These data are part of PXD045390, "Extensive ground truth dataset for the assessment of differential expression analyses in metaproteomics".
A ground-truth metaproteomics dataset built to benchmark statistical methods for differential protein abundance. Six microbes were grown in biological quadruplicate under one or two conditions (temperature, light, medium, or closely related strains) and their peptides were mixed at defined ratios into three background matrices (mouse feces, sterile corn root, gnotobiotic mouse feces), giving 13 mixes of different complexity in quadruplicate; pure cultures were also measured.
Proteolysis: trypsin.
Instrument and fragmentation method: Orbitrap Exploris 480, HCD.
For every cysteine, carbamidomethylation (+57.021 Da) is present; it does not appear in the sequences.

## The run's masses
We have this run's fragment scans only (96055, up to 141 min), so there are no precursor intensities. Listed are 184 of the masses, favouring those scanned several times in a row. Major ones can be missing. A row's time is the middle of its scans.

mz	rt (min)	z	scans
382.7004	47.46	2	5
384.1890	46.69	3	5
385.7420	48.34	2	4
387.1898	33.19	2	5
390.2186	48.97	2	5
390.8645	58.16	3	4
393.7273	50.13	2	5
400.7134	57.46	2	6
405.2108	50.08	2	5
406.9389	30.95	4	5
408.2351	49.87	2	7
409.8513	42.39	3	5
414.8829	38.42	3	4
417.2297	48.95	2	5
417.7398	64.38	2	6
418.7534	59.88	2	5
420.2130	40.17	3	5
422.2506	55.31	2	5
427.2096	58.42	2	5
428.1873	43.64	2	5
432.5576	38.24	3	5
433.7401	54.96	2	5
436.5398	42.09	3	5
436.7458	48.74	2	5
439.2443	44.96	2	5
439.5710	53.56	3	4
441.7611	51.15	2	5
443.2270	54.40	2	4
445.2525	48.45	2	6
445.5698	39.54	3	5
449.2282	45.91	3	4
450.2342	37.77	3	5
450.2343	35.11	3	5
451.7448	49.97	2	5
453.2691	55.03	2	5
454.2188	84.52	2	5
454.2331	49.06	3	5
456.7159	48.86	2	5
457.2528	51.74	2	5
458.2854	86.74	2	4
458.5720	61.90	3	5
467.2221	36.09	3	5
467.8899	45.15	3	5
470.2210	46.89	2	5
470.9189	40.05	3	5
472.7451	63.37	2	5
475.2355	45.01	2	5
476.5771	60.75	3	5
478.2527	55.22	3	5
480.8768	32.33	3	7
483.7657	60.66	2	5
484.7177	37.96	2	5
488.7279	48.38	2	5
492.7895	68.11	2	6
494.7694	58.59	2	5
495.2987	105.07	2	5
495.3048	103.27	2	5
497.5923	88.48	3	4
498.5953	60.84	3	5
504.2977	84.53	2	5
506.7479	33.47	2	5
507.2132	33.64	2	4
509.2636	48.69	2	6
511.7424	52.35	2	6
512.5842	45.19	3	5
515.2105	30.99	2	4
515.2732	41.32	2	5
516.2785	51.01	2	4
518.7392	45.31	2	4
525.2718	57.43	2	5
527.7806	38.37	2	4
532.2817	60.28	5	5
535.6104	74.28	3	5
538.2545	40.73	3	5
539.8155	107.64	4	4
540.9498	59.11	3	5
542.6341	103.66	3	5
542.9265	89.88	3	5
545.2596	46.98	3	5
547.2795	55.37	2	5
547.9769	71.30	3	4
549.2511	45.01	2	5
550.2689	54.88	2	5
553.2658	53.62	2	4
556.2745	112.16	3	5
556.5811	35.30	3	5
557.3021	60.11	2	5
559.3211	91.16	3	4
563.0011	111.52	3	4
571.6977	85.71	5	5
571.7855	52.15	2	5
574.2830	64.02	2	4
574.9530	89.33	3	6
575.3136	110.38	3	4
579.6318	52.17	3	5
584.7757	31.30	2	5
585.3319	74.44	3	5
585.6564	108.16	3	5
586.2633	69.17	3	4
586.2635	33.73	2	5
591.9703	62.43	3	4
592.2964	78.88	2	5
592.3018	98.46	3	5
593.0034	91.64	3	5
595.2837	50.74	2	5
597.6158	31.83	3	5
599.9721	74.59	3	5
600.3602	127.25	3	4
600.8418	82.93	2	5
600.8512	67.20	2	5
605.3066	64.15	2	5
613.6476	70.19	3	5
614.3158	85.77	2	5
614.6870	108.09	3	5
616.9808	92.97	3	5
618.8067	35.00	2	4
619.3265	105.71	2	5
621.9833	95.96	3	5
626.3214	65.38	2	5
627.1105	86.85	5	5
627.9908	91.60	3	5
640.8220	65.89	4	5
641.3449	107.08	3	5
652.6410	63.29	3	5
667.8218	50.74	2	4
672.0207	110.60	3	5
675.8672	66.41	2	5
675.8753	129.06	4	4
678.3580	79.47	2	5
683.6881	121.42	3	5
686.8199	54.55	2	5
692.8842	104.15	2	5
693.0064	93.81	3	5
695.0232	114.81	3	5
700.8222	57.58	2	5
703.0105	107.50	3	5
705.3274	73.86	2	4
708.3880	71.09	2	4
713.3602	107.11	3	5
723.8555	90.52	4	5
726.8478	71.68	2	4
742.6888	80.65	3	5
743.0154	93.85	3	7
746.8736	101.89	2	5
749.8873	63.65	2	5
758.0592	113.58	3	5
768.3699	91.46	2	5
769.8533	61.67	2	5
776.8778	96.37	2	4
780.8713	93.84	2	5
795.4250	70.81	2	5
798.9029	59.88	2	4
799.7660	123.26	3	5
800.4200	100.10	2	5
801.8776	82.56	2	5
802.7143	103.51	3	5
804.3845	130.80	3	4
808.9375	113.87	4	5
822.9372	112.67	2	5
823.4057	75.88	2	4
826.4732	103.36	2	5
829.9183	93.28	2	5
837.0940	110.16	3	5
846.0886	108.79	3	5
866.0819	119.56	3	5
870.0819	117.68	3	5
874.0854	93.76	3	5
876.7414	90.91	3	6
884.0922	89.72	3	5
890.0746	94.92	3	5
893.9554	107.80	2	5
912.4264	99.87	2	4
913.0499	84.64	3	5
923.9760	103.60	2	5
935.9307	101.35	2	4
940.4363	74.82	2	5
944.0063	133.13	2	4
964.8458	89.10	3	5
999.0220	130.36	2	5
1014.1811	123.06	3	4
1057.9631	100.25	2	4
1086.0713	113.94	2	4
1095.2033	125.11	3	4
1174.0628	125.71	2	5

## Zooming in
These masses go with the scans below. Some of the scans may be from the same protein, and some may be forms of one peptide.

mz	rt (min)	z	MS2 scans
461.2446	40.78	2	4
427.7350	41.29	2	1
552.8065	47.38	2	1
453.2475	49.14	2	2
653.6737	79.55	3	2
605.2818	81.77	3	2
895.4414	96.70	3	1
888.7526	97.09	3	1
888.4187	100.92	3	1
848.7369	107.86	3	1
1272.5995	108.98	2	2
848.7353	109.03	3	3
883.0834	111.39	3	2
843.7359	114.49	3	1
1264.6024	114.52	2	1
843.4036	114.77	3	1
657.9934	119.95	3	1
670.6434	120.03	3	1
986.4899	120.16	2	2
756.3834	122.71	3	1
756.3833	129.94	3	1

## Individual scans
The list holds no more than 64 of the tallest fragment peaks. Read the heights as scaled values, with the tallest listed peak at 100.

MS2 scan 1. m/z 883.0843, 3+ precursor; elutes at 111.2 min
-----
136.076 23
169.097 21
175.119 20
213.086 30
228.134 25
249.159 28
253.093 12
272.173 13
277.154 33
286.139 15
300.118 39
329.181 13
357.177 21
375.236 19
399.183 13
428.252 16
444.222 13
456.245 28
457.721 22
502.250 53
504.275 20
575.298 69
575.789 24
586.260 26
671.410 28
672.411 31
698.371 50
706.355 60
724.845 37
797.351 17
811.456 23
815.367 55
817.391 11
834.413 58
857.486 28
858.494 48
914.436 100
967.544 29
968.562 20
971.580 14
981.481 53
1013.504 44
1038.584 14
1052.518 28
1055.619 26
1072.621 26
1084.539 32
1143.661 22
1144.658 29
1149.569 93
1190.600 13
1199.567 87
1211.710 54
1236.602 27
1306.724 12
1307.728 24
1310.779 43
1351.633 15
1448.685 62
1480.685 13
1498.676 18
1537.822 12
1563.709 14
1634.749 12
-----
Assigned peaks: 136.08 is Y immonium, 169.10 is int(PA), 175.12 is y1+, 213.09 is int(DP), 228.13 is int(QV), 253.09 is b2+, 286.14 is int(VAD), 300.12 is int(PDS), 329.18 is int(TQV), 375.24 is y3+, 399.18 is b7-H2O++, 428.25 is int(TQVV), 444.22 is int(PAFQ), 457.72 is b8++, 504.28 is y4+, 586.26 is b5+, 706.36 is y6+, 724.85 is y13++, 797.35 is b7-H2O+, 815.37 is b7+, 817.39 is y7-NH3+, 834.41 is y7+, 914.44 is b8+, 981.48 is y8+, 1013.50 is b9+, 1052.52 is y9+, 1084.54 is b10+, 1149.57 is y10+, 1199.57 is b11+, 1236.60 is y11+, 1351.63 is y12+, 1448.69 is y13+, 1498.68 is b14+, 1563.71 is y14+, 1634.75 is y15+
Putative peptide: DHYGITQVVADPDSPAFQMAETVR
P(correct): 99%
Probable second peptide in the scan: YLVTDDDRVIMASEAGVLPVPEEK, 3+, precursor 882.79. Ions: 277.15 is b2+, 502.25 is y4+, 698.37 is y6+, 811.46 is y7+, 967.54 is y9+, 1038.58 is y10+, 1190.60 is b10+

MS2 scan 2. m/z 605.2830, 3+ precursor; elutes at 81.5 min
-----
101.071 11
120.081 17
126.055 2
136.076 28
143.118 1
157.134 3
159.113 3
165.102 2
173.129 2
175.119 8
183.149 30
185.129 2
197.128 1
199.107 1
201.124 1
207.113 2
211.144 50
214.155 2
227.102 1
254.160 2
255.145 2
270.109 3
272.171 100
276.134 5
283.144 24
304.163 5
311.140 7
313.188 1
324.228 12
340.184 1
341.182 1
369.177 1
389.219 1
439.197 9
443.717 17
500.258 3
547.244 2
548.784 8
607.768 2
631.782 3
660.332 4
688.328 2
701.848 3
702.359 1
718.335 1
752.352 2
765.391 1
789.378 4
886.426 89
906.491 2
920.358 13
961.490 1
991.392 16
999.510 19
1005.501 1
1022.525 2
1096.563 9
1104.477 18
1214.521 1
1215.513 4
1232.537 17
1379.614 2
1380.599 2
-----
Assigned peaks: 101.07 is Q immonium, 120.08 is F immonium, 136.08 is Y immonium, 175.12 is y1+, 254.16 is y2-H2O+, 255.15 is y2-NH3+, 272.17 is y2+, 283.14 is a2+, 311.14 is b2+, 313.19 is int(QIA), 389.22 is int(FQI), 439.20 is b3+, 631.78 is y10++, 688.33 is y11++, 702.36 is b6-H2O+, 752.35 is y12++
Putative peptide: YFQIAPCFRDEDPR
P(correct): 90%
Probable second peptide in the scan: IPLPELNEER, 2+, precursor 605.32. Ions: 211.14 is b2+, 304.16 is y2+, 324.23 is b3+, 547.24 is y4+, 660.33 is y5+, 789.38 is y6+, 886.43 is y7+, 906.49 is b8+, 999.51 is y8+, 1096.56 is y9+

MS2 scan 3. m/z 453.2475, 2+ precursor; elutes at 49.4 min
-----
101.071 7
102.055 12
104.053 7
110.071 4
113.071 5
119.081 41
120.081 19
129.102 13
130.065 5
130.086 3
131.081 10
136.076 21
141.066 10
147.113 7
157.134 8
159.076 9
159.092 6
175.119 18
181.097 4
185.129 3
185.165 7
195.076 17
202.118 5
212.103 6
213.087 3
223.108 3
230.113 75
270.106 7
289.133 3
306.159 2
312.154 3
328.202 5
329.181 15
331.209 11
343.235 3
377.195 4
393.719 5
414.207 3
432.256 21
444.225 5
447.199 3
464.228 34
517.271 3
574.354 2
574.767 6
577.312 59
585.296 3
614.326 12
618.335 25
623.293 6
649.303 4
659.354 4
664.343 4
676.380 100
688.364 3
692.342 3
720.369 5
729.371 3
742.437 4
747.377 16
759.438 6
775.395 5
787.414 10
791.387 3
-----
Assigned peaks: 101.07 is Q immonium, 104.05 is M immonium, 131.08 is int(SA-CO), 141.07 is int(SA-H2O), 159.08 is int(SA), 175.12 is y1+, 202.12 is a2+, 212.10 is b2-H2O+, 213.09 is b2-NH3+, 230.11 is b2+, 289.13 is y2-NH3+, 306.16 is y2+, 312.15 is b3-NH3+, 329.18 is b3+, 377.20 is y3+, 393.72 is y7-H2O++, 447.20 is y4-NH3+, 464.23 is y4+, 577.31 is y5+, 659.35 is y6-NH3+, 676.38 is y6+, 787.41 is y7-NH3+
Putative peptide: TQVISAMR
P(correct): 99%

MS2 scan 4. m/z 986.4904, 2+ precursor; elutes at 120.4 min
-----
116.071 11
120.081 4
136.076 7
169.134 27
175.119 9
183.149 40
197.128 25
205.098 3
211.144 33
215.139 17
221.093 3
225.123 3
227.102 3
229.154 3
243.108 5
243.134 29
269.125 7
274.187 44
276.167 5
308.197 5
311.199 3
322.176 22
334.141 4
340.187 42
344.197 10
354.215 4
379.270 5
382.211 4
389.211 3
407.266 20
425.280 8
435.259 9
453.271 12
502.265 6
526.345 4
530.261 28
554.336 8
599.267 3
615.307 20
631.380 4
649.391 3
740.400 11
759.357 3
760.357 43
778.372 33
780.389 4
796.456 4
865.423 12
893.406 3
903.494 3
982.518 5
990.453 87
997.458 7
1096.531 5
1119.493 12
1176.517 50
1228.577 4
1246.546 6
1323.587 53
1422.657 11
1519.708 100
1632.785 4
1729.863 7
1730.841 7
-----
Assigned peaks: 120.08 is F immonium, 136.08 is Y immonium, 169.13 is int(PV-CO), 175.12 is y1+, 183.15 is int(LP-CO), 197.13 is int(PV), 205.10 is int(FG), 211.14 is int(LP), 215.14 is a2+, 225.12 is b2-H2O+, 227.10 is int(EP), 243.13 is b2+, 274.19 is y2+, 308.20 is int(PLP), 322.18 is b3-H2O+, 334.14 is int(FGE), 340.19 is b3+, 344.20 is int(PVF), 389.21 is y3+, 407.27 is int(PLPV), 435.26 is b4-H2O+, 453.27 is b4+, 530.26 is int(PVFGE), 554.34 is int(PLPVF), 615.31 is y5+, 631.38 is b6-H2O+, 649.39 is b6+, 760.36 is y13++, 778.37 is y6+, 796.46 is b7+, 865.42 is y15++, 893.41 is y7+, 982.52 is b9+, 990.45 is y8+, 1119.49 is y9+, 1176.52 is y10+, 1323.59 is y11+, 1422.66 is y12+, 1519.71 is y13+, 1632.79 is y14+, 1729.86 is y15+
Putative peptide: ELPLPVFGEPDYPEDVR
P(correct): 99%

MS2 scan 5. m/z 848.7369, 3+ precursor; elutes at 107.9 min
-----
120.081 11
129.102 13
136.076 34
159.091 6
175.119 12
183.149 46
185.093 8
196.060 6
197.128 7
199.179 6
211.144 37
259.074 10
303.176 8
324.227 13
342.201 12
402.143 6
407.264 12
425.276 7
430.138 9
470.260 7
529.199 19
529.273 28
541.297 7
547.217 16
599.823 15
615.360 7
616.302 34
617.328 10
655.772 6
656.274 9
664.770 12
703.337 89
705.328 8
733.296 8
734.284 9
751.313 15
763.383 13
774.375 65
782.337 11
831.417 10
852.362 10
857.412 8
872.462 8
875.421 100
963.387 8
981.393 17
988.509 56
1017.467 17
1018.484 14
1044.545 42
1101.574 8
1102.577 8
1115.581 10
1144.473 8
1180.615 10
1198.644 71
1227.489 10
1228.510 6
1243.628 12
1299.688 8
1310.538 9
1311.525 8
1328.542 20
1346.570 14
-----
Assigned peaks: 120.08 is F immonium, 136.08 is Y immonium, 175.12 is y1+, 183.15 is int(PI-CO), 185.09 is int(SP), 211.14 is int(PI), 259.07 is b2-H2O+, 303.18 is y3+, 324.23 is int(PIL), 425.28 is int(TPIL), 430.14 is b4-H2O+, 529.20 is b5-H2O+, 529.27 is y5+, 547.22 is b5+, 599.82 is y12++, 616.30 is y6+, 703.34 is y7+, 733.30 is b7-H2O+, 734.28 is b7-NH3+, 751.31 is b7+, 774.38 is y8+, 852.36 is b8+, 857.41 is y9-H2O+, 875.42 is y9+, 963.39 is b9-H2O+, 981.39 is b9+, 988.51 is y10+, 1101.57 is y11+, 1102.58 is y11+ isotope, 1144.47 is b10+, 1180.62 is y12-H2O+, 1198.64 is y12+, 1227.49 is b11-H2O+, 1299.69 is y13+, 1328.54 is b12-H2O+, 1346.57 is b12+
Putative peptide: EM(+15.99)GNVGFTEYTTPILTASSPEGAR
P(correct): 99%

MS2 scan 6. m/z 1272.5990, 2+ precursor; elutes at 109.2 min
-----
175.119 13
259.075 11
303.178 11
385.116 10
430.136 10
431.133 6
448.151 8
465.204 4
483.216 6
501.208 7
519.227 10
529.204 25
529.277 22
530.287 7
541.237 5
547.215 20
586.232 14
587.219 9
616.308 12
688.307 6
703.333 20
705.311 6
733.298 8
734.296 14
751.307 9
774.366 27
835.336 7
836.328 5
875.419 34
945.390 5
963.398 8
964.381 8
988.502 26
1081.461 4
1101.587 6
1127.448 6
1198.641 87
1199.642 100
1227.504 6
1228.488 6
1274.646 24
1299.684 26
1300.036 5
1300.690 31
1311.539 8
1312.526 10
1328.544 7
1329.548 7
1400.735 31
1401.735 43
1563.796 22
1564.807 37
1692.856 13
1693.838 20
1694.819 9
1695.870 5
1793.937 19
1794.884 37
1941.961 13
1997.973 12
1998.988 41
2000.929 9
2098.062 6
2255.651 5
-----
Same neutral mass as scan 5, at another charge. Recurring here: that scan's y6+, y7+, y8+, y9+, y10+, y11+, y12+ and y13+.
Assigned peaks: 175.12 is y1+, 259.08 is b2-H2O+, 303.18 is y3+, 430.14 is b4-H2O+, 448.15 is b4+, 483.22 is b5-CH4SO+, 529.20 is b5-H2O+, 529.28 is y5+, 547.22 is b5+, 586.23 is b6-H2O+, 587.22 is b6-NH3+, 616.31 is y6+, 703.33 is y7+, 733.30 is b7-H2O+, 751.31 is b7+, 774.37 is y8+, 835.34 is b8-NH3+, 875.42 is y9+, 963.40 is b9-H2O+, 964.38 is b9-NH3+, 988.50 is y10+, 1101.59 is y11+, 1127.45 is b10-NH3+, 1198.64 is y12+, 1199.64 is y12+ isotope, 1227.50 is b11-H2O+, 1228.49 is b11-NH3+, 1299.68 is y13+, 1300.69 is y13+ isotope, 1328.54 is b12-H2O+, 1329.55 is b12-H2O+ isotope, 1400.74 is y14+, 1401.74 is y14+ isotope, 1563.80 is y15+, 1564.81 is y15+ isotope, 1692.86 is y16+, 1997.97 is y19+
Putative peptide: EM(+15.99)GNVGFTEYTTPILTASSPEGAR
P(correct): 99%

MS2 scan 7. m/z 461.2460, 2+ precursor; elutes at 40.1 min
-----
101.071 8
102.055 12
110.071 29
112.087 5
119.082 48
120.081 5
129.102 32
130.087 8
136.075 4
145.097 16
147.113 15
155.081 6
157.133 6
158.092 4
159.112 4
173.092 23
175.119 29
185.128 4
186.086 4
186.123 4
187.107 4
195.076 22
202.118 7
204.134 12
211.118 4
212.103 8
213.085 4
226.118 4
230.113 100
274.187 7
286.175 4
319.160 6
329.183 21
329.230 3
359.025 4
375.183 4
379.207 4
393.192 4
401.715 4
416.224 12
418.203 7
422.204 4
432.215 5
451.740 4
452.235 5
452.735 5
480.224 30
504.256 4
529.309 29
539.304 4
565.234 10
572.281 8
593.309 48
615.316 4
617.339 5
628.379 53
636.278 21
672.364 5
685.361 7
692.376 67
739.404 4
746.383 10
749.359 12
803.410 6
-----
Against scan 3, this peptide measures about 16.00 Da heavier. Shared peaks include scan 3's b2+, b3+ and y1+. Moved by the same mass: scan 3's y3+ to 393.19, y4+ to 480.22, y5+ to 593.31, y6+ to 692.38.
Assigned peaks: 101.07 is Q immonium, 112.09 is R-NH3 immonium, 158.09 is y1-NH3+, 175.12 is y1+, 202.12 is a2+, 212.10 is b2-H2O+, 213.09 is b2-NH3+, 230.11 is b2+, 329.18 is b3+, 375.18 is y3-H2O+, 393.19 is y3+, 401.72 is y7-H2O++, 416.22 is y4-CH4SO+, 452.24 is p-H2O++, 452.74 is p-NH3++, 480.22 is y4+, 529.31 is y5-CH4SO+, 593.31 is y5+, 628.38 is y6-CH4SO+, 692.38 is y6+, 803.41 is y7-NH3+
Putative peptide: TQVISAM(+15.99)R
P(correct): 99%

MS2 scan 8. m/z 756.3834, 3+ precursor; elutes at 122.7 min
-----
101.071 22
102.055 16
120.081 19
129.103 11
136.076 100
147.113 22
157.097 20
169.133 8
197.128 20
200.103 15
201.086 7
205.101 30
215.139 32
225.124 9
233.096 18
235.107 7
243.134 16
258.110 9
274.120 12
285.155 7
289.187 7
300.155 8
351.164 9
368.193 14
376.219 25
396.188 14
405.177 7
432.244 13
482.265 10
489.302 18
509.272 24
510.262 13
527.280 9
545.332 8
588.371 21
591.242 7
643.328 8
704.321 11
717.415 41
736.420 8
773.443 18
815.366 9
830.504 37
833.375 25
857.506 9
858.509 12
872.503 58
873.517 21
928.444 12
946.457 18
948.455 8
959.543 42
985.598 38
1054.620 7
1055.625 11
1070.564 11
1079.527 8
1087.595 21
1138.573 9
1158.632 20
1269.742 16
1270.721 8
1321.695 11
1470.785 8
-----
Assigned peaks: 101.07 is Q immonium, 102.06 is E immonium, 129.10 is y1-H2O+, 136.08 is Y immonium, 147.11 is y1+, 200.10 is int(AQ), 205.10 is a2+, 233.10 is b2+, 235.11 is int(YA), 258.11 is int(QE), 289.19 is y3+, 376.22 is y4+, 405.18 is b4+, 489.30 is y5+, 588.37 is y6+, 591.24 is b6+, 704.32 is b7+, 717.42 is y7+, 815.37 is b8-H2O+, 830.50 is y8+, 833.38 is b8+, 928.44 is b9-H2O+, 946.46 is b9+, 959.54 is y9+, 1070.56 is y10-NH3+, 1087.60 is y10+, 1158.63 is y11+, 1321.70 is y12+
Putative peptide: TMATGEIELYAQEIEVLSAAK
P(correct): 99%
Probable second peptide in the scan: EIGNLIVEVLDGLK, 2+, precursor 756.44. Ions: 243.13 is b2+, 300.16 is b3+, 432.24 is y4+, 527.28 is b5+, 545.33 is y5+, 773.44 is y7+, 872.50 is y8+, 985.60 is y9+, 1269.74 is y12+

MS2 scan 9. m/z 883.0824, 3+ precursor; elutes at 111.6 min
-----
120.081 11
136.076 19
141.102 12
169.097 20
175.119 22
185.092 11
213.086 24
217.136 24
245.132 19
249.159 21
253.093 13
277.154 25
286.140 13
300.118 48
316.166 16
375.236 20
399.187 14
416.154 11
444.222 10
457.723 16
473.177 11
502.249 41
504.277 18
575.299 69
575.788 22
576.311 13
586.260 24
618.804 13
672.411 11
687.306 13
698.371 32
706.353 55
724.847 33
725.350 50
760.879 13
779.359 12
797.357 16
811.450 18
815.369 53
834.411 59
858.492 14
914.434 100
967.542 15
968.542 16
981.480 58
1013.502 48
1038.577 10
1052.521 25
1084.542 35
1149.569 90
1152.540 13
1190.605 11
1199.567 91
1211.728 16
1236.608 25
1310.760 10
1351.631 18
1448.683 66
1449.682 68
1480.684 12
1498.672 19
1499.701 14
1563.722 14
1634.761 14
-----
Same precursor as scan 1 and at about the same time. The peaks in common include that scan's y9+, y10+, y11+, y12+, y13+, y13++, y14+ and y15+.
Assigned peaks: 120.08 is F immonium, 136.08 is Y immonium, 141.10 is int(PA-CO), 169.10 is int(PA), 175.12 is y1+, 185.09 is int(SP), 213.09 is int(DP), 253.09 is b2+, 286.14 is int(VAD), 300.12 is int(PDS), 316.17 is int(PAF), 375.24 is y3+, 399.19 is b7-H2O++, 416.15 is b3+, 444.22 is int(PAFQ), 457.72 is b8++, 473.18 is b4+, 504.28 is y4+, 586.26 is b5+, 618.80 is y11++, 687.31 is b6+, 706.35 is y6+, 724.85 is y13++, 725.35 is y13++ isotope, 797.36 is b7-H2O+, 815.37 is b7+, 834.41 is y7+, 914.43 is b8+, 981.48 is y8+, 1013.50 is b9+, 1052.52 is y9+, 1084.54 is b10+, 1149.57 is y10+, 1199.57 is b11+, 1236.61 is y11+, 1351.63 is y12+, 1448.68 is y13+, 1449.68 is y13+ isotope, 1480.68 is b14-H2O+, 1498.67 is b14+, 1563.72 is y14+, 1634.76 is y15+
Putative peptide: DHYGITQVVADPDSPAFQMAETVR
P(correct): 99%
Probable second peptide in the scan: YLVTDDDRVIMASEAGVLPVPEEK, 3+, precursor 882.79. Ions: 277.15 is b2+, 502.25 is y4+, 698.37 is y6+, 811.45 is y7+, 967.54 is y9+, 1038.58 is y10+, 1190.61 is b10+

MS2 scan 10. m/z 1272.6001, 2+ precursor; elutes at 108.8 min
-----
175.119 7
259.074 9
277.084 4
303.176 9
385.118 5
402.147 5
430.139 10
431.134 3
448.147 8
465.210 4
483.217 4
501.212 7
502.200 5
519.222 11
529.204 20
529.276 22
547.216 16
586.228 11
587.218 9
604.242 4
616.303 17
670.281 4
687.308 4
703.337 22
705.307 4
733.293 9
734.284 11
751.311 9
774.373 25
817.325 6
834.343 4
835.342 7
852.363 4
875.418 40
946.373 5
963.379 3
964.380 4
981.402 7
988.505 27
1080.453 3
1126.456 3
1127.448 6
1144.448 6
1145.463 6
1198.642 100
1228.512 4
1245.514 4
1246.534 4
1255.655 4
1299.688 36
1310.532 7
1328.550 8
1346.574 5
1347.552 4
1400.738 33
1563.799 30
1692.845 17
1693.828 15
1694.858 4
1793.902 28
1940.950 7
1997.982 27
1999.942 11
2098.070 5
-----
Same precursor as scan 6 and at about the same time. Recurring here: that scan's y9+, y10+, y12+, y13+, y14+, y15+, y16+ and y19+.
Assigned peaks: 175.12 is y1+, 259.07 is b2-H2O+, 277.08 is b2+, 303.18 is y3+, 430.14 is b4-H2O+, 448.15 is b4+, 483.22 is b5-CH4SO+, 519.22 is a5+, 529.20 is b5-H2O+, 529.28 is y5+, 547.22 is b5+, 586.23 is b6-H2O+, 587.22 is b6-NH3+, 604.24 is b6+, 616.30 is y6+, 687.31 is b7-CH4SO+, 703.34 is y7+, 733.29 is b7-H2O+, 734.28 is b7-NH3+, 751.31 is b7+, 774.37 is y8+, 834.34 is b8-H2O+, 835.34 is b8-NH3+, 852.36 is b8+, 875.42 is y9+, 963.38 is b9-H2O+, 964.38 is b9-NH3+, 981.40 is b9+, 988.51 is y10+, 1126.46 is b10-H2O+, 1127.45 is b10-NH3+, 1144.45 is b10+, 1198.64 is y12+, 1245.51 is b11+, 1299.69 is y13+, 1328.55 is b12-H2O+, 1346.57 is b12+, 1400.74 is y14+, 1563.80 is y15+, 1692.85 is y16+, 1793.90 is y17+, 1940.95 is y18+, 1997.98 is y19+
Putative peptide: EM(+15.99)GNVGFTEYTTPILTASSPEGAR
P(correct): 99%

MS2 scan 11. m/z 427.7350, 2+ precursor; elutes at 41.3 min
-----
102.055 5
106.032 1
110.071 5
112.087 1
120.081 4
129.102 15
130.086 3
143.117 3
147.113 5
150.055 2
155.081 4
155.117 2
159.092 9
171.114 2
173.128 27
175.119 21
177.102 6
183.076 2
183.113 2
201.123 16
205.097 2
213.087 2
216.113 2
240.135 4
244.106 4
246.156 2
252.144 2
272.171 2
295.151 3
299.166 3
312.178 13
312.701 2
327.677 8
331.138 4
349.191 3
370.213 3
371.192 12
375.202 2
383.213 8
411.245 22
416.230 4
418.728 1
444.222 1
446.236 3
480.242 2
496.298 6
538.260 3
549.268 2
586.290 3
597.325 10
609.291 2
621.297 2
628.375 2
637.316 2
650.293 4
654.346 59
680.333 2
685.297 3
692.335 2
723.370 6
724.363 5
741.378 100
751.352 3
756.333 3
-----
Assigned peaks: 110.07 is H immonium, 112.09 is R-NH3 immonium, 159.09 is W immonium, 173.13 is a2+, 175.12 is y1+, 183.11 is b2-H2O+, 201.12 is b2+, 216.11 is int(GW-CO), 240.14 is b3-H2O+, 244.11 is int(GW), 295.15 is y2-NH3+, 299.17 is y4++, 312.18 is y2+, 327.68 is y5++, 331.14 is int(SGW), 371.19 is y6++, 411.25 is y3+, 416.23 is a4+, 418.73 is p-H2O++, 444.22 is b4+, 597.33 is y4+, 637.32 is y5-NH3+, 654.35 is y5+, 723.37 is y6-H2O+, 741.38 is y6+
Putative peptide: ISGWVHR
P(correct): 99%

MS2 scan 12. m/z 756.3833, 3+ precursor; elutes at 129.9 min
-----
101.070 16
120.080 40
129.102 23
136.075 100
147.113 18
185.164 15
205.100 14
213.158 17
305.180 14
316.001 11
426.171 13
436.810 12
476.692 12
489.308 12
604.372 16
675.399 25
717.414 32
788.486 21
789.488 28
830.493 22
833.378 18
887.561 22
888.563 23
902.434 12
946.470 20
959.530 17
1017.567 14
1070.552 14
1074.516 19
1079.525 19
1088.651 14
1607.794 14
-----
Same precursor as scan 8, but 7 min later. Shared peaks include scan 8's b8+, b9+, y1+, y5+, y7+, y8+ and y9+.
Assigned peaks: 101.07 is Q immonium, 129.10 is y1-H2O+, 136.08 is Y immonium, 147.11 is y1+, 205.10 is a2+, 489.31 is y5+, 717.41 is y7+, 830.49 is y8+, 833.38 is b8+, 946.47 is b9+, 959.53 is y9+, 1070.55 is y10-NH3+
Putative peptide: TMATGEIELYAQEIEVLSAAK
P(correct): 90%
Probable second peptide in the scan: QADGAVLATYGETVVLATVVSAK, 3+, precursor 755.08. Ions: 305.18 is y3+, 675.40 is y7+, 788.49 is y8+, 887.56 is y9+

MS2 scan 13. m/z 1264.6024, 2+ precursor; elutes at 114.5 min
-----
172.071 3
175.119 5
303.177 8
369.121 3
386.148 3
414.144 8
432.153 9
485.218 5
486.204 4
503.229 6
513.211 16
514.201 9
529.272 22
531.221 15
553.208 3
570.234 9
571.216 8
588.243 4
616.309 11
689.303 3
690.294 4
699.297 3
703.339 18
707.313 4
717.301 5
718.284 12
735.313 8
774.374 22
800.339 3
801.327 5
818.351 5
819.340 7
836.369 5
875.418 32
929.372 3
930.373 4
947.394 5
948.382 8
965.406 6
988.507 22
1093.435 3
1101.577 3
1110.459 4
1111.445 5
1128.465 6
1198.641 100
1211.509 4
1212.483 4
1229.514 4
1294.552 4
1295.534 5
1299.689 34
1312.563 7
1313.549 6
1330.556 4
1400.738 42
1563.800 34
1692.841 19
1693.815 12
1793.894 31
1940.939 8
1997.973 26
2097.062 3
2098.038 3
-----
Compared with scan 6, the neutral mass is about 15.99 Da lighter. Shared peaks include scan 6's y10+, y11+, y12+, y13+, y14+, y15+, y16+ and y19+. Shifted by that mass: scan 6's b4+ to 432.15, b5+ to 531.22, b7+ to 735.31.
Assigned peaks: 172.07 is int(GN), 175.12 is y1+, 303.18 is y3+, 414.14 is b4-H2O+, 432.15 is b4+, 503.23 is a5+, 513.21 is b5-H2O+, 514.20 is b5-NH3+, 529.27 is y5+, 531.22 is b5+, 570.23 is b6-H2O+, 571.22 is b6-NH3+, 588.24 is b6+, 616.31 is y6+, 703.34 is y7+, 707.31 is a7+, 717.30 is b7-H2O+, 718.28 is b7-NH3+, 735.31 is b7+, 774.37 is y8+, 818.35 is b8-H2O+, 819.34 is b8-NH3+, 836.37 is b8+, 875.42 is y9+, 947.39 is b9-H2O+, 948.38 is b9-NH3+, 965.41 is b9+, 988.51 is y10+, 1101.58 is y11+, 1110.46 is b10-H2O+, 1111.45 is b10-NH3+, 1128.47 is b10+, 1198.64 is y12+, 1211.51 is b11-H2O+, 1212.48 is b11-NH3+, 1229.51 is b11+, 1299.69 is y13+, 1312.56 is b12-H2O+, 1313.55 is b12-NH3+, 1330.56 is b12+, 1400.74 is y14+, 1563.80 is y15+, 1692.84 is y16+, 1793.89 is y17+, 1940.94 is y18+, 1997.97 is y19+, 2097.06 is y20+
Putative peptide: EMGNVGFTEYTTPILTASSPEGAR
P(correct): 99%

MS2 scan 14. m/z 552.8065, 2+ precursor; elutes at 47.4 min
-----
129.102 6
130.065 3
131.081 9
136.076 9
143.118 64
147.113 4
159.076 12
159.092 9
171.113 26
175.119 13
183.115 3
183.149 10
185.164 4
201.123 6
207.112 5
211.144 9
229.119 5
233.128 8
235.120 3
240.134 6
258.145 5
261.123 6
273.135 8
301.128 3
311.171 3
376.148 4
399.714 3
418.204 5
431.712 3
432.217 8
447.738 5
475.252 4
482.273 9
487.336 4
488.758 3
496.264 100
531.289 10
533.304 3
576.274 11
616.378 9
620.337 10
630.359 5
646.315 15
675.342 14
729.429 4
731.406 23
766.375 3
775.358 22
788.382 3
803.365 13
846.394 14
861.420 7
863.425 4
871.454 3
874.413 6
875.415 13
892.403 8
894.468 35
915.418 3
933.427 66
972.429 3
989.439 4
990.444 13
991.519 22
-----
Assigned peaks: 129.10 is y1-H2O+, 136.08 is Y immonium, 147.11 is y1+, 183.15 is a2+, 211.14 is b2+, 376.15 is int(PYD), 447.74 is y7++, 487.34 is y4+, 496.26 is y8++, 616.38 is y5+, 731.41 is y6+, 894.47 is y7+, 991.52 is y8+
Putative peptide: IPYDEAIRK
P(correct): 99%
Probable second peptide in the scan: AVSAEDLQDR, 2+, precursor 552.27. Ions: 171.11 is b2+, 175.12 is y1+, 258.15 is b3+, 418.20 is y3+, 531.29 is y4+, 646.32 is y5+, 775.36 is y6+, 846.39 is y7+, 933.43 is y8+

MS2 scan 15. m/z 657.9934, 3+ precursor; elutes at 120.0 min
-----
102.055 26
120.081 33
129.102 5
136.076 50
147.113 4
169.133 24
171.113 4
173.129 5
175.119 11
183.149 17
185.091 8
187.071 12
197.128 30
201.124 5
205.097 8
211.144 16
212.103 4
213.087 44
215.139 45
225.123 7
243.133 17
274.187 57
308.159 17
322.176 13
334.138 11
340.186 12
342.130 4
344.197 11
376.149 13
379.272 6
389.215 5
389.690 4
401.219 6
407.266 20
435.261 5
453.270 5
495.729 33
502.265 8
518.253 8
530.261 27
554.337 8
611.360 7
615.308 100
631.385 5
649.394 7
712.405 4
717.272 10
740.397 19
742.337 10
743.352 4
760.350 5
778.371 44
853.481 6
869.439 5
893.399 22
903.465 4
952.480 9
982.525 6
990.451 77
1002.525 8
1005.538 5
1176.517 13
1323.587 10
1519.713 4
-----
Same neutral mass as scan 4, in a different charge state and at about the same time. The peaks in common include that scan's y5+, y6+, y7+, y8+, y10+, y11+, y13+ and y13++.
Assigned peaks: 102.06 is a1+, 120.08 is F immonium, 136.08 is Y immonium, 169.13 is int(PV-CO), 175.12 is y1+, 183.15 is int(LP-CO), 185.09 is int(PD-CO), 187.07 is int(GE), 197.13 is int(PV), 205.10 is int(FG), 211.14 is int(LP), 213.09 is int(PD), 215.14 is a2+, 225.12 is b2-H2O+, 243.13 is b2+, 274.19 is y2+, 308.16 is y5++, 322.18 is b3-H2O+, 334.14 is int(FGE), 340.19 is b3+, 342.13 is int(EPD), 344.20 is int(PVF), 376.15 is int(PDY), 389.22 is y3+, 389.69 is y6++, 401.22 is int(PVFG), 407.27 is int(PLPV), 435.26 is b4-H2O+, 453.27 is b4+, 495.73 is y8++, 518.25 is y4+, 530.26 is int(PVFGE), 554.34 is int(PLPVF), 615.31 is y5+, 631.39 is b6-H2O+, 649.39 is b6+, 717.27 is int(PDYPED), 760.35 is y13++, 778.37 is y6+, 853.48 is b8+, 893.40 is y7+, 982.53 is b9+, 990.45 is y8+, 1176.52 is y10+, 1323.59 is y11+, 1519.71 is y13+
Putative peptide: ELPLPVFGEPDYPEDVR
P(correct): 99%

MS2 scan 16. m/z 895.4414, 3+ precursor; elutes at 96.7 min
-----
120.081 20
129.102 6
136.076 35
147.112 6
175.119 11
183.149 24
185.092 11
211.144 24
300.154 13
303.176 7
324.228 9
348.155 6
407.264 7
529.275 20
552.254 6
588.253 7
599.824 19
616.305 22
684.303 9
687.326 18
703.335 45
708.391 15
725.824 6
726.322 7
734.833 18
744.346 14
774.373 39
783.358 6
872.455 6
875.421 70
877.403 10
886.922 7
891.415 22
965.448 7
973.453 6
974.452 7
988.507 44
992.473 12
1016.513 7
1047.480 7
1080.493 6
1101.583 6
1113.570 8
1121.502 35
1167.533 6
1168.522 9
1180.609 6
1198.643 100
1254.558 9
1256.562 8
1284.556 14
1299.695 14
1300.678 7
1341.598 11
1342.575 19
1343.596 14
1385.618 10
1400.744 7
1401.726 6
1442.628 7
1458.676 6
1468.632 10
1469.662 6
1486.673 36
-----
Against scan 13, this peptide measures about 156.11 Da heavier. The peaks in common include that scan's y7+, y8+, y9+, y10+, y11+, y12+, y13+ and y14+. Shifted by that mass: scan 13's b4+ to 588.25 (b5+ here), b5+ to 687.33 (b6+ here), b6+ to 744.35 (b7+ here), b7+ to 891.42 (b8+ here), b8+ to 992.47 (b9+ here).
Assigned peaks: 120.08 is F immonium, 136.08 is Y immonium, 175.12 is y1+, 183.15 is int(PI-CO), 185.09 is int(SP), 211.14 is int(PI), 300.15 is int(TTP), 303.18 is y3+, 324.23 is int(PIL), 529.28 is y5+, 552.25 is b10-H2O++, 588.25 is b5+, 599.82 is y12++, 616.31 is y6+, 684.30 is b12-H2O++, 687.33 is b6+, 703.34 is y7+, 734.83 is b13-H2O++, 744.35 is b7+, 774.37 is y8+, 783.36 is b14-H2O++, 875.42 is y9+, 891.42 is b8+, 974.45 is b9-H2O+, 988.51 is y10+, 992.47 is b9+, 1101.58 is y11+, 1121.50 is b10+, 1198.64 is y12+, 1284.56 is b11+, 1299.70 is y13+, 1385.62 is b12+, 1400.74 is y14+, 1458.68 is a13+, 1468.63 is b13-H2O+, 1486.67 is b13+
Putative peptide: REMGNVGFTEYTTPILTASSPEGAR
P(correct): 99%

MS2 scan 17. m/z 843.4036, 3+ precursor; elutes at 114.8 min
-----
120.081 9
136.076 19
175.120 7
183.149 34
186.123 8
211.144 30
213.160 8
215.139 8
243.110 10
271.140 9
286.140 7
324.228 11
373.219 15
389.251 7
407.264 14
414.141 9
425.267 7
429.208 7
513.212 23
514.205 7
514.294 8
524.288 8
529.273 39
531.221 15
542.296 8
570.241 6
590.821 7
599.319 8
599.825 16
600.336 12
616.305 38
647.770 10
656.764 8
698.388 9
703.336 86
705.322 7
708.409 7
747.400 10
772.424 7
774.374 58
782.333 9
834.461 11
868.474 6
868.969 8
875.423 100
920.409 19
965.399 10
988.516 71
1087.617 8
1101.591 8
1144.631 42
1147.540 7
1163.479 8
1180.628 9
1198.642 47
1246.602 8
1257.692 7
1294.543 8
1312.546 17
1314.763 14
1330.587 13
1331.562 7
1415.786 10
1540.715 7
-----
Same neutral mass as scan 13, in a different charge state and at about the same time. Shared peaks include scan 13's y5+, y6+, y7+, y8+, y9+, y10+, y11+ and y12+.
Assigned peaks: 120.08 is F immonium, 136.08 is Y immonium, 175.12 is y1+, 183.15 is int(PI-CO), 211.14 is int(PI), 215.14 is int(LT), 271.14 is int(GNV), 324.23 is int(PIL), 414.14 is b4-H2O+, 429.21 is y9-H2O++, 513.21 is b5-H2O+, 529.27 is y5+, 531.22 is b5+, 542.30 is y11-H2O++, 570.24 is b6-H2O+, 590.82 is y12-H2O++, 599.83 is y12++, 616.31 is y6+, 703.34 is y7+, 774.37 is y8+, 875.42 is y9+, 965.40 is b9+, 988.52 is y10+, 1101.59 is y11+, 1180.63 is y12-H2O+, 1198.64 is y12+, 1312.55 is b12-H2O+, 1540.72 is b14+
Putative peptide: EMGNVGFTEYTTPILTASSPEGAR
P(correct): 90%

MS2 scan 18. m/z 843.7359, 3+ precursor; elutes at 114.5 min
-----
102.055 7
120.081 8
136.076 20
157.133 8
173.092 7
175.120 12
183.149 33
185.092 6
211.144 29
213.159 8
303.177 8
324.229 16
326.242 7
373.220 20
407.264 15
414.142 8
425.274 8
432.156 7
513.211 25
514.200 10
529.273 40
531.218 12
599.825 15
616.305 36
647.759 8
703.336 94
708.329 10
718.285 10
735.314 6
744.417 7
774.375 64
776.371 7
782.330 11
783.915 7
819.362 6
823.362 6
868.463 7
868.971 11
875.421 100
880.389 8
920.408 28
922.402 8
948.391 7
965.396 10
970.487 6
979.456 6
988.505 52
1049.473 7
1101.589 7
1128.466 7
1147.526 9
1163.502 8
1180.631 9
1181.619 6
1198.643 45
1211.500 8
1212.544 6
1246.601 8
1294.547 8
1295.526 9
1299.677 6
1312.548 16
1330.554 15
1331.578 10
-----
Assigned peaks: 102.06 is a1+, 120.08 is F immonium, 136.08 is Y immonium, 173.09 is int(TA), 175.12 is y1+, 183.15 is int(PI-CO), 185.09 is int(SP), 211.14 is int(PI), 303.18 is y3+, 324.23 is int(PIL), 414.14 is b4-H2O+, 425.27 is int(TPIL), 432.16 is b4+, 513.21 is b5-H2O+, 514.20 is b5-NH3+, 529.27 is y5+, 531.22 is b5+, 599.83 is y12++, 616.31 is y6+, 703.34 is y7+, 718.29 is b7-NH3+, 735.31 is b7+, 774.38 is y8+, 875.42 is y9+, 965.40 is b9+, 970.49 is y10-H2O+, 988.51 is y10+, 1101.59 is y11+, 1128.47 is b10+, 1180.63 is y12-H2O+, 1181.62 is y12-NH3+, 1198.64 is y12+, 1211.50 is b11-H2O+, 1312.55 is b12-H2O+, 1330.55 is b12+
Putative peptide: EMGNVGFTEYTTPILTASSPEGAR via the M+1 peak
P(correct): 99%

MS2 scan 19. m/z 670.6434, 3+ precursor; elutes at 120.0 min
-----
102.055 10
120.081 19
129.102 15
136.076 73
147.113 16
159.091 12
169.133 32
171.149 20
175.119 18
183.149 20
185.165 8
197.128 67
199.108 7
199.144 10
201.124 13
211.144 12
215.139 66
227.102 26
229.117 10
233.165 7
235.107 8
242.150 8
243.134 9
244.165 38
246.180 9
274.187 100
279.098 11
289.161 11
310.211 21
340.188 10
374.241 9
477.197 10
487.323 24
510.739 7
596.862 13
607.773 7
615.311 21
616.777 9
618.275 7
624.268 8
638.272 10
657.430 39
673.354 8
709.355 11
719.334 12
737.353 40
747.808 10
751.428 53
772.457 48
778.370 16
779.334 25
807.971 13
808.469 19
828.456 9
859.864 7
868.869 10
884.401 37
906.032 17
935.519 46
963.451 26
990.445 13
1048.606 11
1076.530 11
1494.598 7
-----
Compared with scan 4, the neutral mass is about 37.94 Da heavier. Recurring here: scan 4's b2+, b3+, y1+, y2+, y5+, y6+ and y8+. Shifted by that mass, divided by the ion's charge: that scan's y13++ to 779.33, y15++ to 884.40.
Assigned peaks: 102.06 is a1+, 120.08 is F immonium, 136.08 is Y immonium, 175.12 is y1+, 215.14 is a2+, 243.13 is b2+, 274.19 is y2+, 310.21 is int(LPV), 340.19 is b3+, 615.31 is y5+, 778.37 is y6+, 779.33 is y13++, 884.40 is y15++, 990.45 is y8+
Putative peptide: ELPLPVFGEPDYPEDVR and a calcium ion in place of two protons (+37.947 Da), position not fixed by the fragments
P(correct): 90%

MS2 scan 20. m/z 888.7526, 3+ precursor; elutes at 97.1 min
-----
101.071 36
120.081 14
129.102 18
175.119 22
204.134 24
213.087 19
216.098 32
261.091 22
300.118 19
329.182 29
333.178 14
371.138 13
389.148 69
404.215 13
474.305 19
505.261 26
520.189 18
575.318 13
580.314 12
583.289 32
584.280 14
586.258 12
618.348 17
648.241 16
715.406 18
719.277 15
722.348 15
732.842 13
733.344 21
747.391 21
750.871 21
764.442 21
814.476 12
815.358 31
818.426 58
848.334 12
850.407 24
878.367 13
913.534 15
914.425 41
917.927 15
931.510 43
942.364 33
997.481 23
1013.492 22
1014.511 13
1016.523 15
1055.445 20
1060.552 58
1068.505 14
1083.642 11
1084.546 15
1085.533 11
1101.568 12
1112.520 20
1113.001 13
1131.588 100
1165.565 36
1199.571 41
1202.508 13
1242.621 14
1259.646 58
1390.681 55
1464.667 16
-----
Assigned peaks: 101.07 is Q immonium, 120.08 is F immonium, 175.12 is y1+, 300.12 is int(PDS), 329.18 is int(TQV), 575.32 is y5+, 583.29 is y10++, 586.26 is b5+, 722.35 is y6+, 732.84 is y13++, 733.34 is y13++ isotope, 815.36 is b7+, 850.41 is y7+, 914.43 is b8+, 997.48 is y8+, 1013.49 is b9+, 1068.51 is y9+, 1084.55 is b10+, 1101.57 is y10-CH4SO+, 1165.57 is y10+, 1199.57 is b11+, 1464.67 is y13+
Putative peptide: DHYGITQVVADPDSPAFQM(+15.99)AETVR via the M+1 peak
P(correct): 99%

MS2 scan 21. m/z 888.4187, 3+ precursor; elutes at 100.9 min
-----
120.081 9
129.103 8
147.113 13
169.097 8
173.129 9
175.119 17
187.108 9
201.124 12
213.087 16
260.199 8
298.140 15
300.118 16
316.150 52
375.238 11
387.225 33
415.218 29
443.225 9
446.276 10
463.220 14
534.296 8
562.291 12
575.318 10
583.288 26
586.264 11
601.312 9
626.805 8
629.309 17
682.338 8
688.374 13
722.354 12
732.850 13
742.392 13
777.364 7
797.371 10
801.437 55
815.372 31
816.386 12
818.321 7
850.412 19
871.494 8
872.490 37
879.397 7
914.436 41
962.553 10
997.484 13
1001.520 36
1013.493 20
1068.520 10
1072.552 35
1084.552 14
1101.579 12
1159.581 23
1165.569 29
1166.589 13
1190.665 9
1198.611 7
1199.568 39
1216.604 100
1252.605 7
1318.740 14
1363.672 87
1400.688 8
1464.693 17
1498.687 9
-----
Compared with scan 1, this peptide measures about 16.00 Da heavier. Shared peaks include scan 1's b5+, b7+, b8+, b10+, b11+, b14+, y1+ and y3+. Moved by the same mass: that scan's y6+ to 722.35, y7+ to 850.41, y8+ to 997.48, y9+ to 1068.52, y10+ to 1165.57.
Assigned peaks: 120.08 is F immonium, 175.12 is y1+, 300.12 is int(PDS), 375.24 is y3+, 575.32 is y5+, 583.29 is y10++, 586.26 is b5+, 626.81 is y11++, 722.35 is y6+, 732.85 is y13++, 797.37 is b7-H2O+, 815.37 is b7+, 850.41 is y7+, 914.44 is b8+, 997.48 is y8+, 1068.52 is y9+, 1084.55 is b10+, 1101.58 is y10-CH4SO+, 1165.57 is y10+, 1199.57 is b11+, 1252.61 is y11+, 1400.69 is y13-CH4SO+, 1464.69 is y13+, 1498.69 is b14+
Putative peptide: DHYGITQVVADPDSPAFQM(+15.99)AETVR
P(correct): 99%

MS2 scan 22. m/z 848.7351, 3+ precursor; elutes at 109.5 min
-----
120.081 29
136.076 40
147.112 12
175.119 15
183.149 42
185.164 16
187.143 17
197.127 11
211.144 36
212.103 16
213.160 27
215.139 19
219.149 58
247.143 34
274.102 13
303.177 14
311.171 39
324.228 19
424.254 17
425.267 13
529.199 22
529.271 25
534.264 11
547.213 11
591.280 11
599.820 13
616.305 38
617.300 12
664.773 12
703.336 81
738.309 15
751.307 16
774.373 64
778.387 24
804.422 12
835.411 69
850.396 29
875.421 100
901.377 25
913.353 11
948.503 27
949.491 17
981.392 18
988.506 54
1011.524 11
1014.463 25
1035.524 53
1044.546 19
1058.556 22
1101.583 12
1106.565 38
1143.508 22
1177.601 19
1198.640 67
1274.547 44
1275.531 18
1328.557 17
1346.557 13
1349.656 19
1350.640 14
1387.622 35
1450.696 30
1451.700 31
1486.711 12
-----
Same neutral mass as scan 6, in a different charge state and at about the same time. The peaks in common include that scan's y5+, y6+, y7+, y8+, y9+, y10+, y11+ and y12+.
Assigned peaks: 120.08 is F immonium, 136.08 is Y immonium, 175.12 is y1+, 303.18 is y3+, 324.23 is int(PIL), 529.27 is y5+, 547.21 is b5+, 599.82 is y12++, 616.31 is y6+, 703.34 is y7+, 751.31 is b7+, 774.37 is y8+, 875.42 is y9+, 981.39 is b9+, 988.51 is y10+, 1101.58 is y11+, 1198.64 is y12+, 1328.56 is b12-H2O+, 1346.56 is b12+
Putative peptide: EM(+15.99)GNVGFTEYTTPILTASSPEGAR
P(correct): 99%
Probable second peptide in the scan: FVTGDAASLGPFGSGWK, 2+, precursor 848.92. Ions: 147.11 is y1+, 247.14 is b2+, 534.26 is y5+, 591.28 is b6+, 778.39 is y7+, 835.41 is y8+, 1035.52 is y10+, 1106.57 is y11+, 1177.60 is y12+, 1450.70 is y15+

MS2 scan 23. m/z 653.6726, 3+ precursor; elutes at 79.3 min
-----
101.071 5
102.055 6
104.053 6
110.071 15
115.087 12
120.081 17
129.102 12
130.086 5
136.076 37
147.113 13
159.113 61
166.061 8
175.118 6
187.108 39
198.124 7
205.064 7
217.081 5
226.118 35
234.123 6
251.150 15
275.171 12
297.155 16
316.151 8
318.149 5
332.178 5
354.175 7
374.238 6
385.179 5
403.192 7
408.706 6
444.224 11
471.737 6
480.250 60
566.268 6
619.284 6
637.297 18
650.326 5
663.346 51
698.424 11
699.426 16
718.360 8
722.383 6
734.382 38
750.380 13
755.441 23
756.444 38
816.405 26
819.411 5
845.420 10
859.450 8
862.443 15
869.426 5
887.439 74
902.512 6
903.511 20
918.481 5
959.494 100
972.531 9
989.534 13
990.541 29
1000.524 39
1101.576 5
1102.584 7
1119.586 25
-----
Assigned peaks: 101.07 is Q immonium, 110.07 is H immonium, 120.08 is F immonium, 129.10 is y1-H2O+, 130.09 is y1-NH3+, 136.08 is Y immonium, 147.11 is y1+, 198.12 is int(PQ-CO), 226.12 is int(PQ), 251.15 is b2+, 297.16 is int(PQA), 332.18 is y5++, 354.18 is int(PQQ), 408.71 is b7++, 444.22 is b8++, 471.74 is y8-NH3++, 480.25 is y8++, 637.30 is int(PGTFYA), 650.33 is int(PQAPQQ), 663.35 is y5+, 734.38 is y6+, 816.41 is b7+, 845.42 is y7-NH3+, 859.45 is a8+, 862.44 is y7+, 869.43 is b8-H2O+, 887.44 is b8+, 959.49 is y8+, 972.53 is a9+, 1000.52 is b9+
Putative peptide: IHPGTFYALPQAPQQYK
P(correct): 99%
Probable second peptide in the scan: SVESFGPNLVGAK, 2+, precursor 652.84. Ions: 187.11 is b2+, 275.17 is y3+, 316.15 is b3+, 374.24 is y4+, 698.42 is y7+, 755.44 is y8+, 902.51 is y9+, 989.53 is y10+

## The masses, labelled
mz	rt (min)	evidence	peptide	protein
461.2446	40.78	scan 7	TQVISAM(+15.99)R	aspS
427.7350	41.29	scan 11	ISGWVHR	aspS
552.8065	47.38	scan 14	IPYDEAIRK	aspS
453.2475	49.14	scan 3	TQVISAMR	aspS
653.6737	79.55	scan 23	IHPGTFYALPQAPQQYK	aspS
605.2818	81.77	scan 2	YFQIAPCFRDEDPR	aspS
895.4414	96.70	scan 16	REMGNVGFTEYTTPILTASSPEGAR	aspS
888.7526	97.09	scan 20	DHYGITQVVADPDSPAFQM(+15.99)AETVR via the M+1 peak	aspS
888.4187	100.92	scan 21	DHYGITQVVADPDSPAFQM(+15.99)AETVR	aspS
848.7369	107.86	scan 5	EM(+15.99)GNVGFTEYTTPILTASSPEGAR	aspS
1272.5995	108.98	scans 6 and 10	EM(+15.99)GNVGFTEYTTPILTASSPEGAR	aspS
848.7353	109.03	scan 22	EM(+15.99)GNVGFTEYTTPILTASSPEGAR	aspS
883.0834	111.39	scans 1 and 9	DHYGITQVVADPDSPAFQMAETVR	aspS
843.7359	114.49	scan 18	EMGNVGFTEYTTPILTASSPEGAR via the M+1 peak	aspS
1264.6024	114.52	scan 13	EMGNVGFTEYTTPILTASSPEGAR	aspS
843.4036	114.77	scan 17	EMGNVGFTEYTTPILTASSPEGAR	aspS
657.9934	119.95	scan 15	ELPLPVFGEPDYPEDVR	aspS
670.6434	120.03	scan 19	ELPLPVFGEPDYPEDVR, carrying a calcium ion in place of two protons (+37.947 Da) at an undetermined site	aspS
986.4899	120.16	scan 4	ELPLPVFGEPDYPEDVR	aspS
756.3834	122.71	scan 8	TMATGEIELYAQEIEVLSAAK	aspS
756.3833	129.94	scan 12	TMATGEIELYAQEIEVLSAAK	aspS

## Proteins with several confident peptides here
- Scans 1, 2, 3, 4, 5, 6, 7, 8, 9, 10, 11, 12, 13, 14, 15, 16, 17, 18, 19, 20, 21, 22 and 23: 10 peptides of Aspartate--tRNA(Asp/Asn) ligase (aspS, Q1MIW0, Rhizobium johnstonii). These scans cover residues 23-29, 43-66, 88-125, 146-178, 186-202, 213-226 and 277-285 of its 596 residues.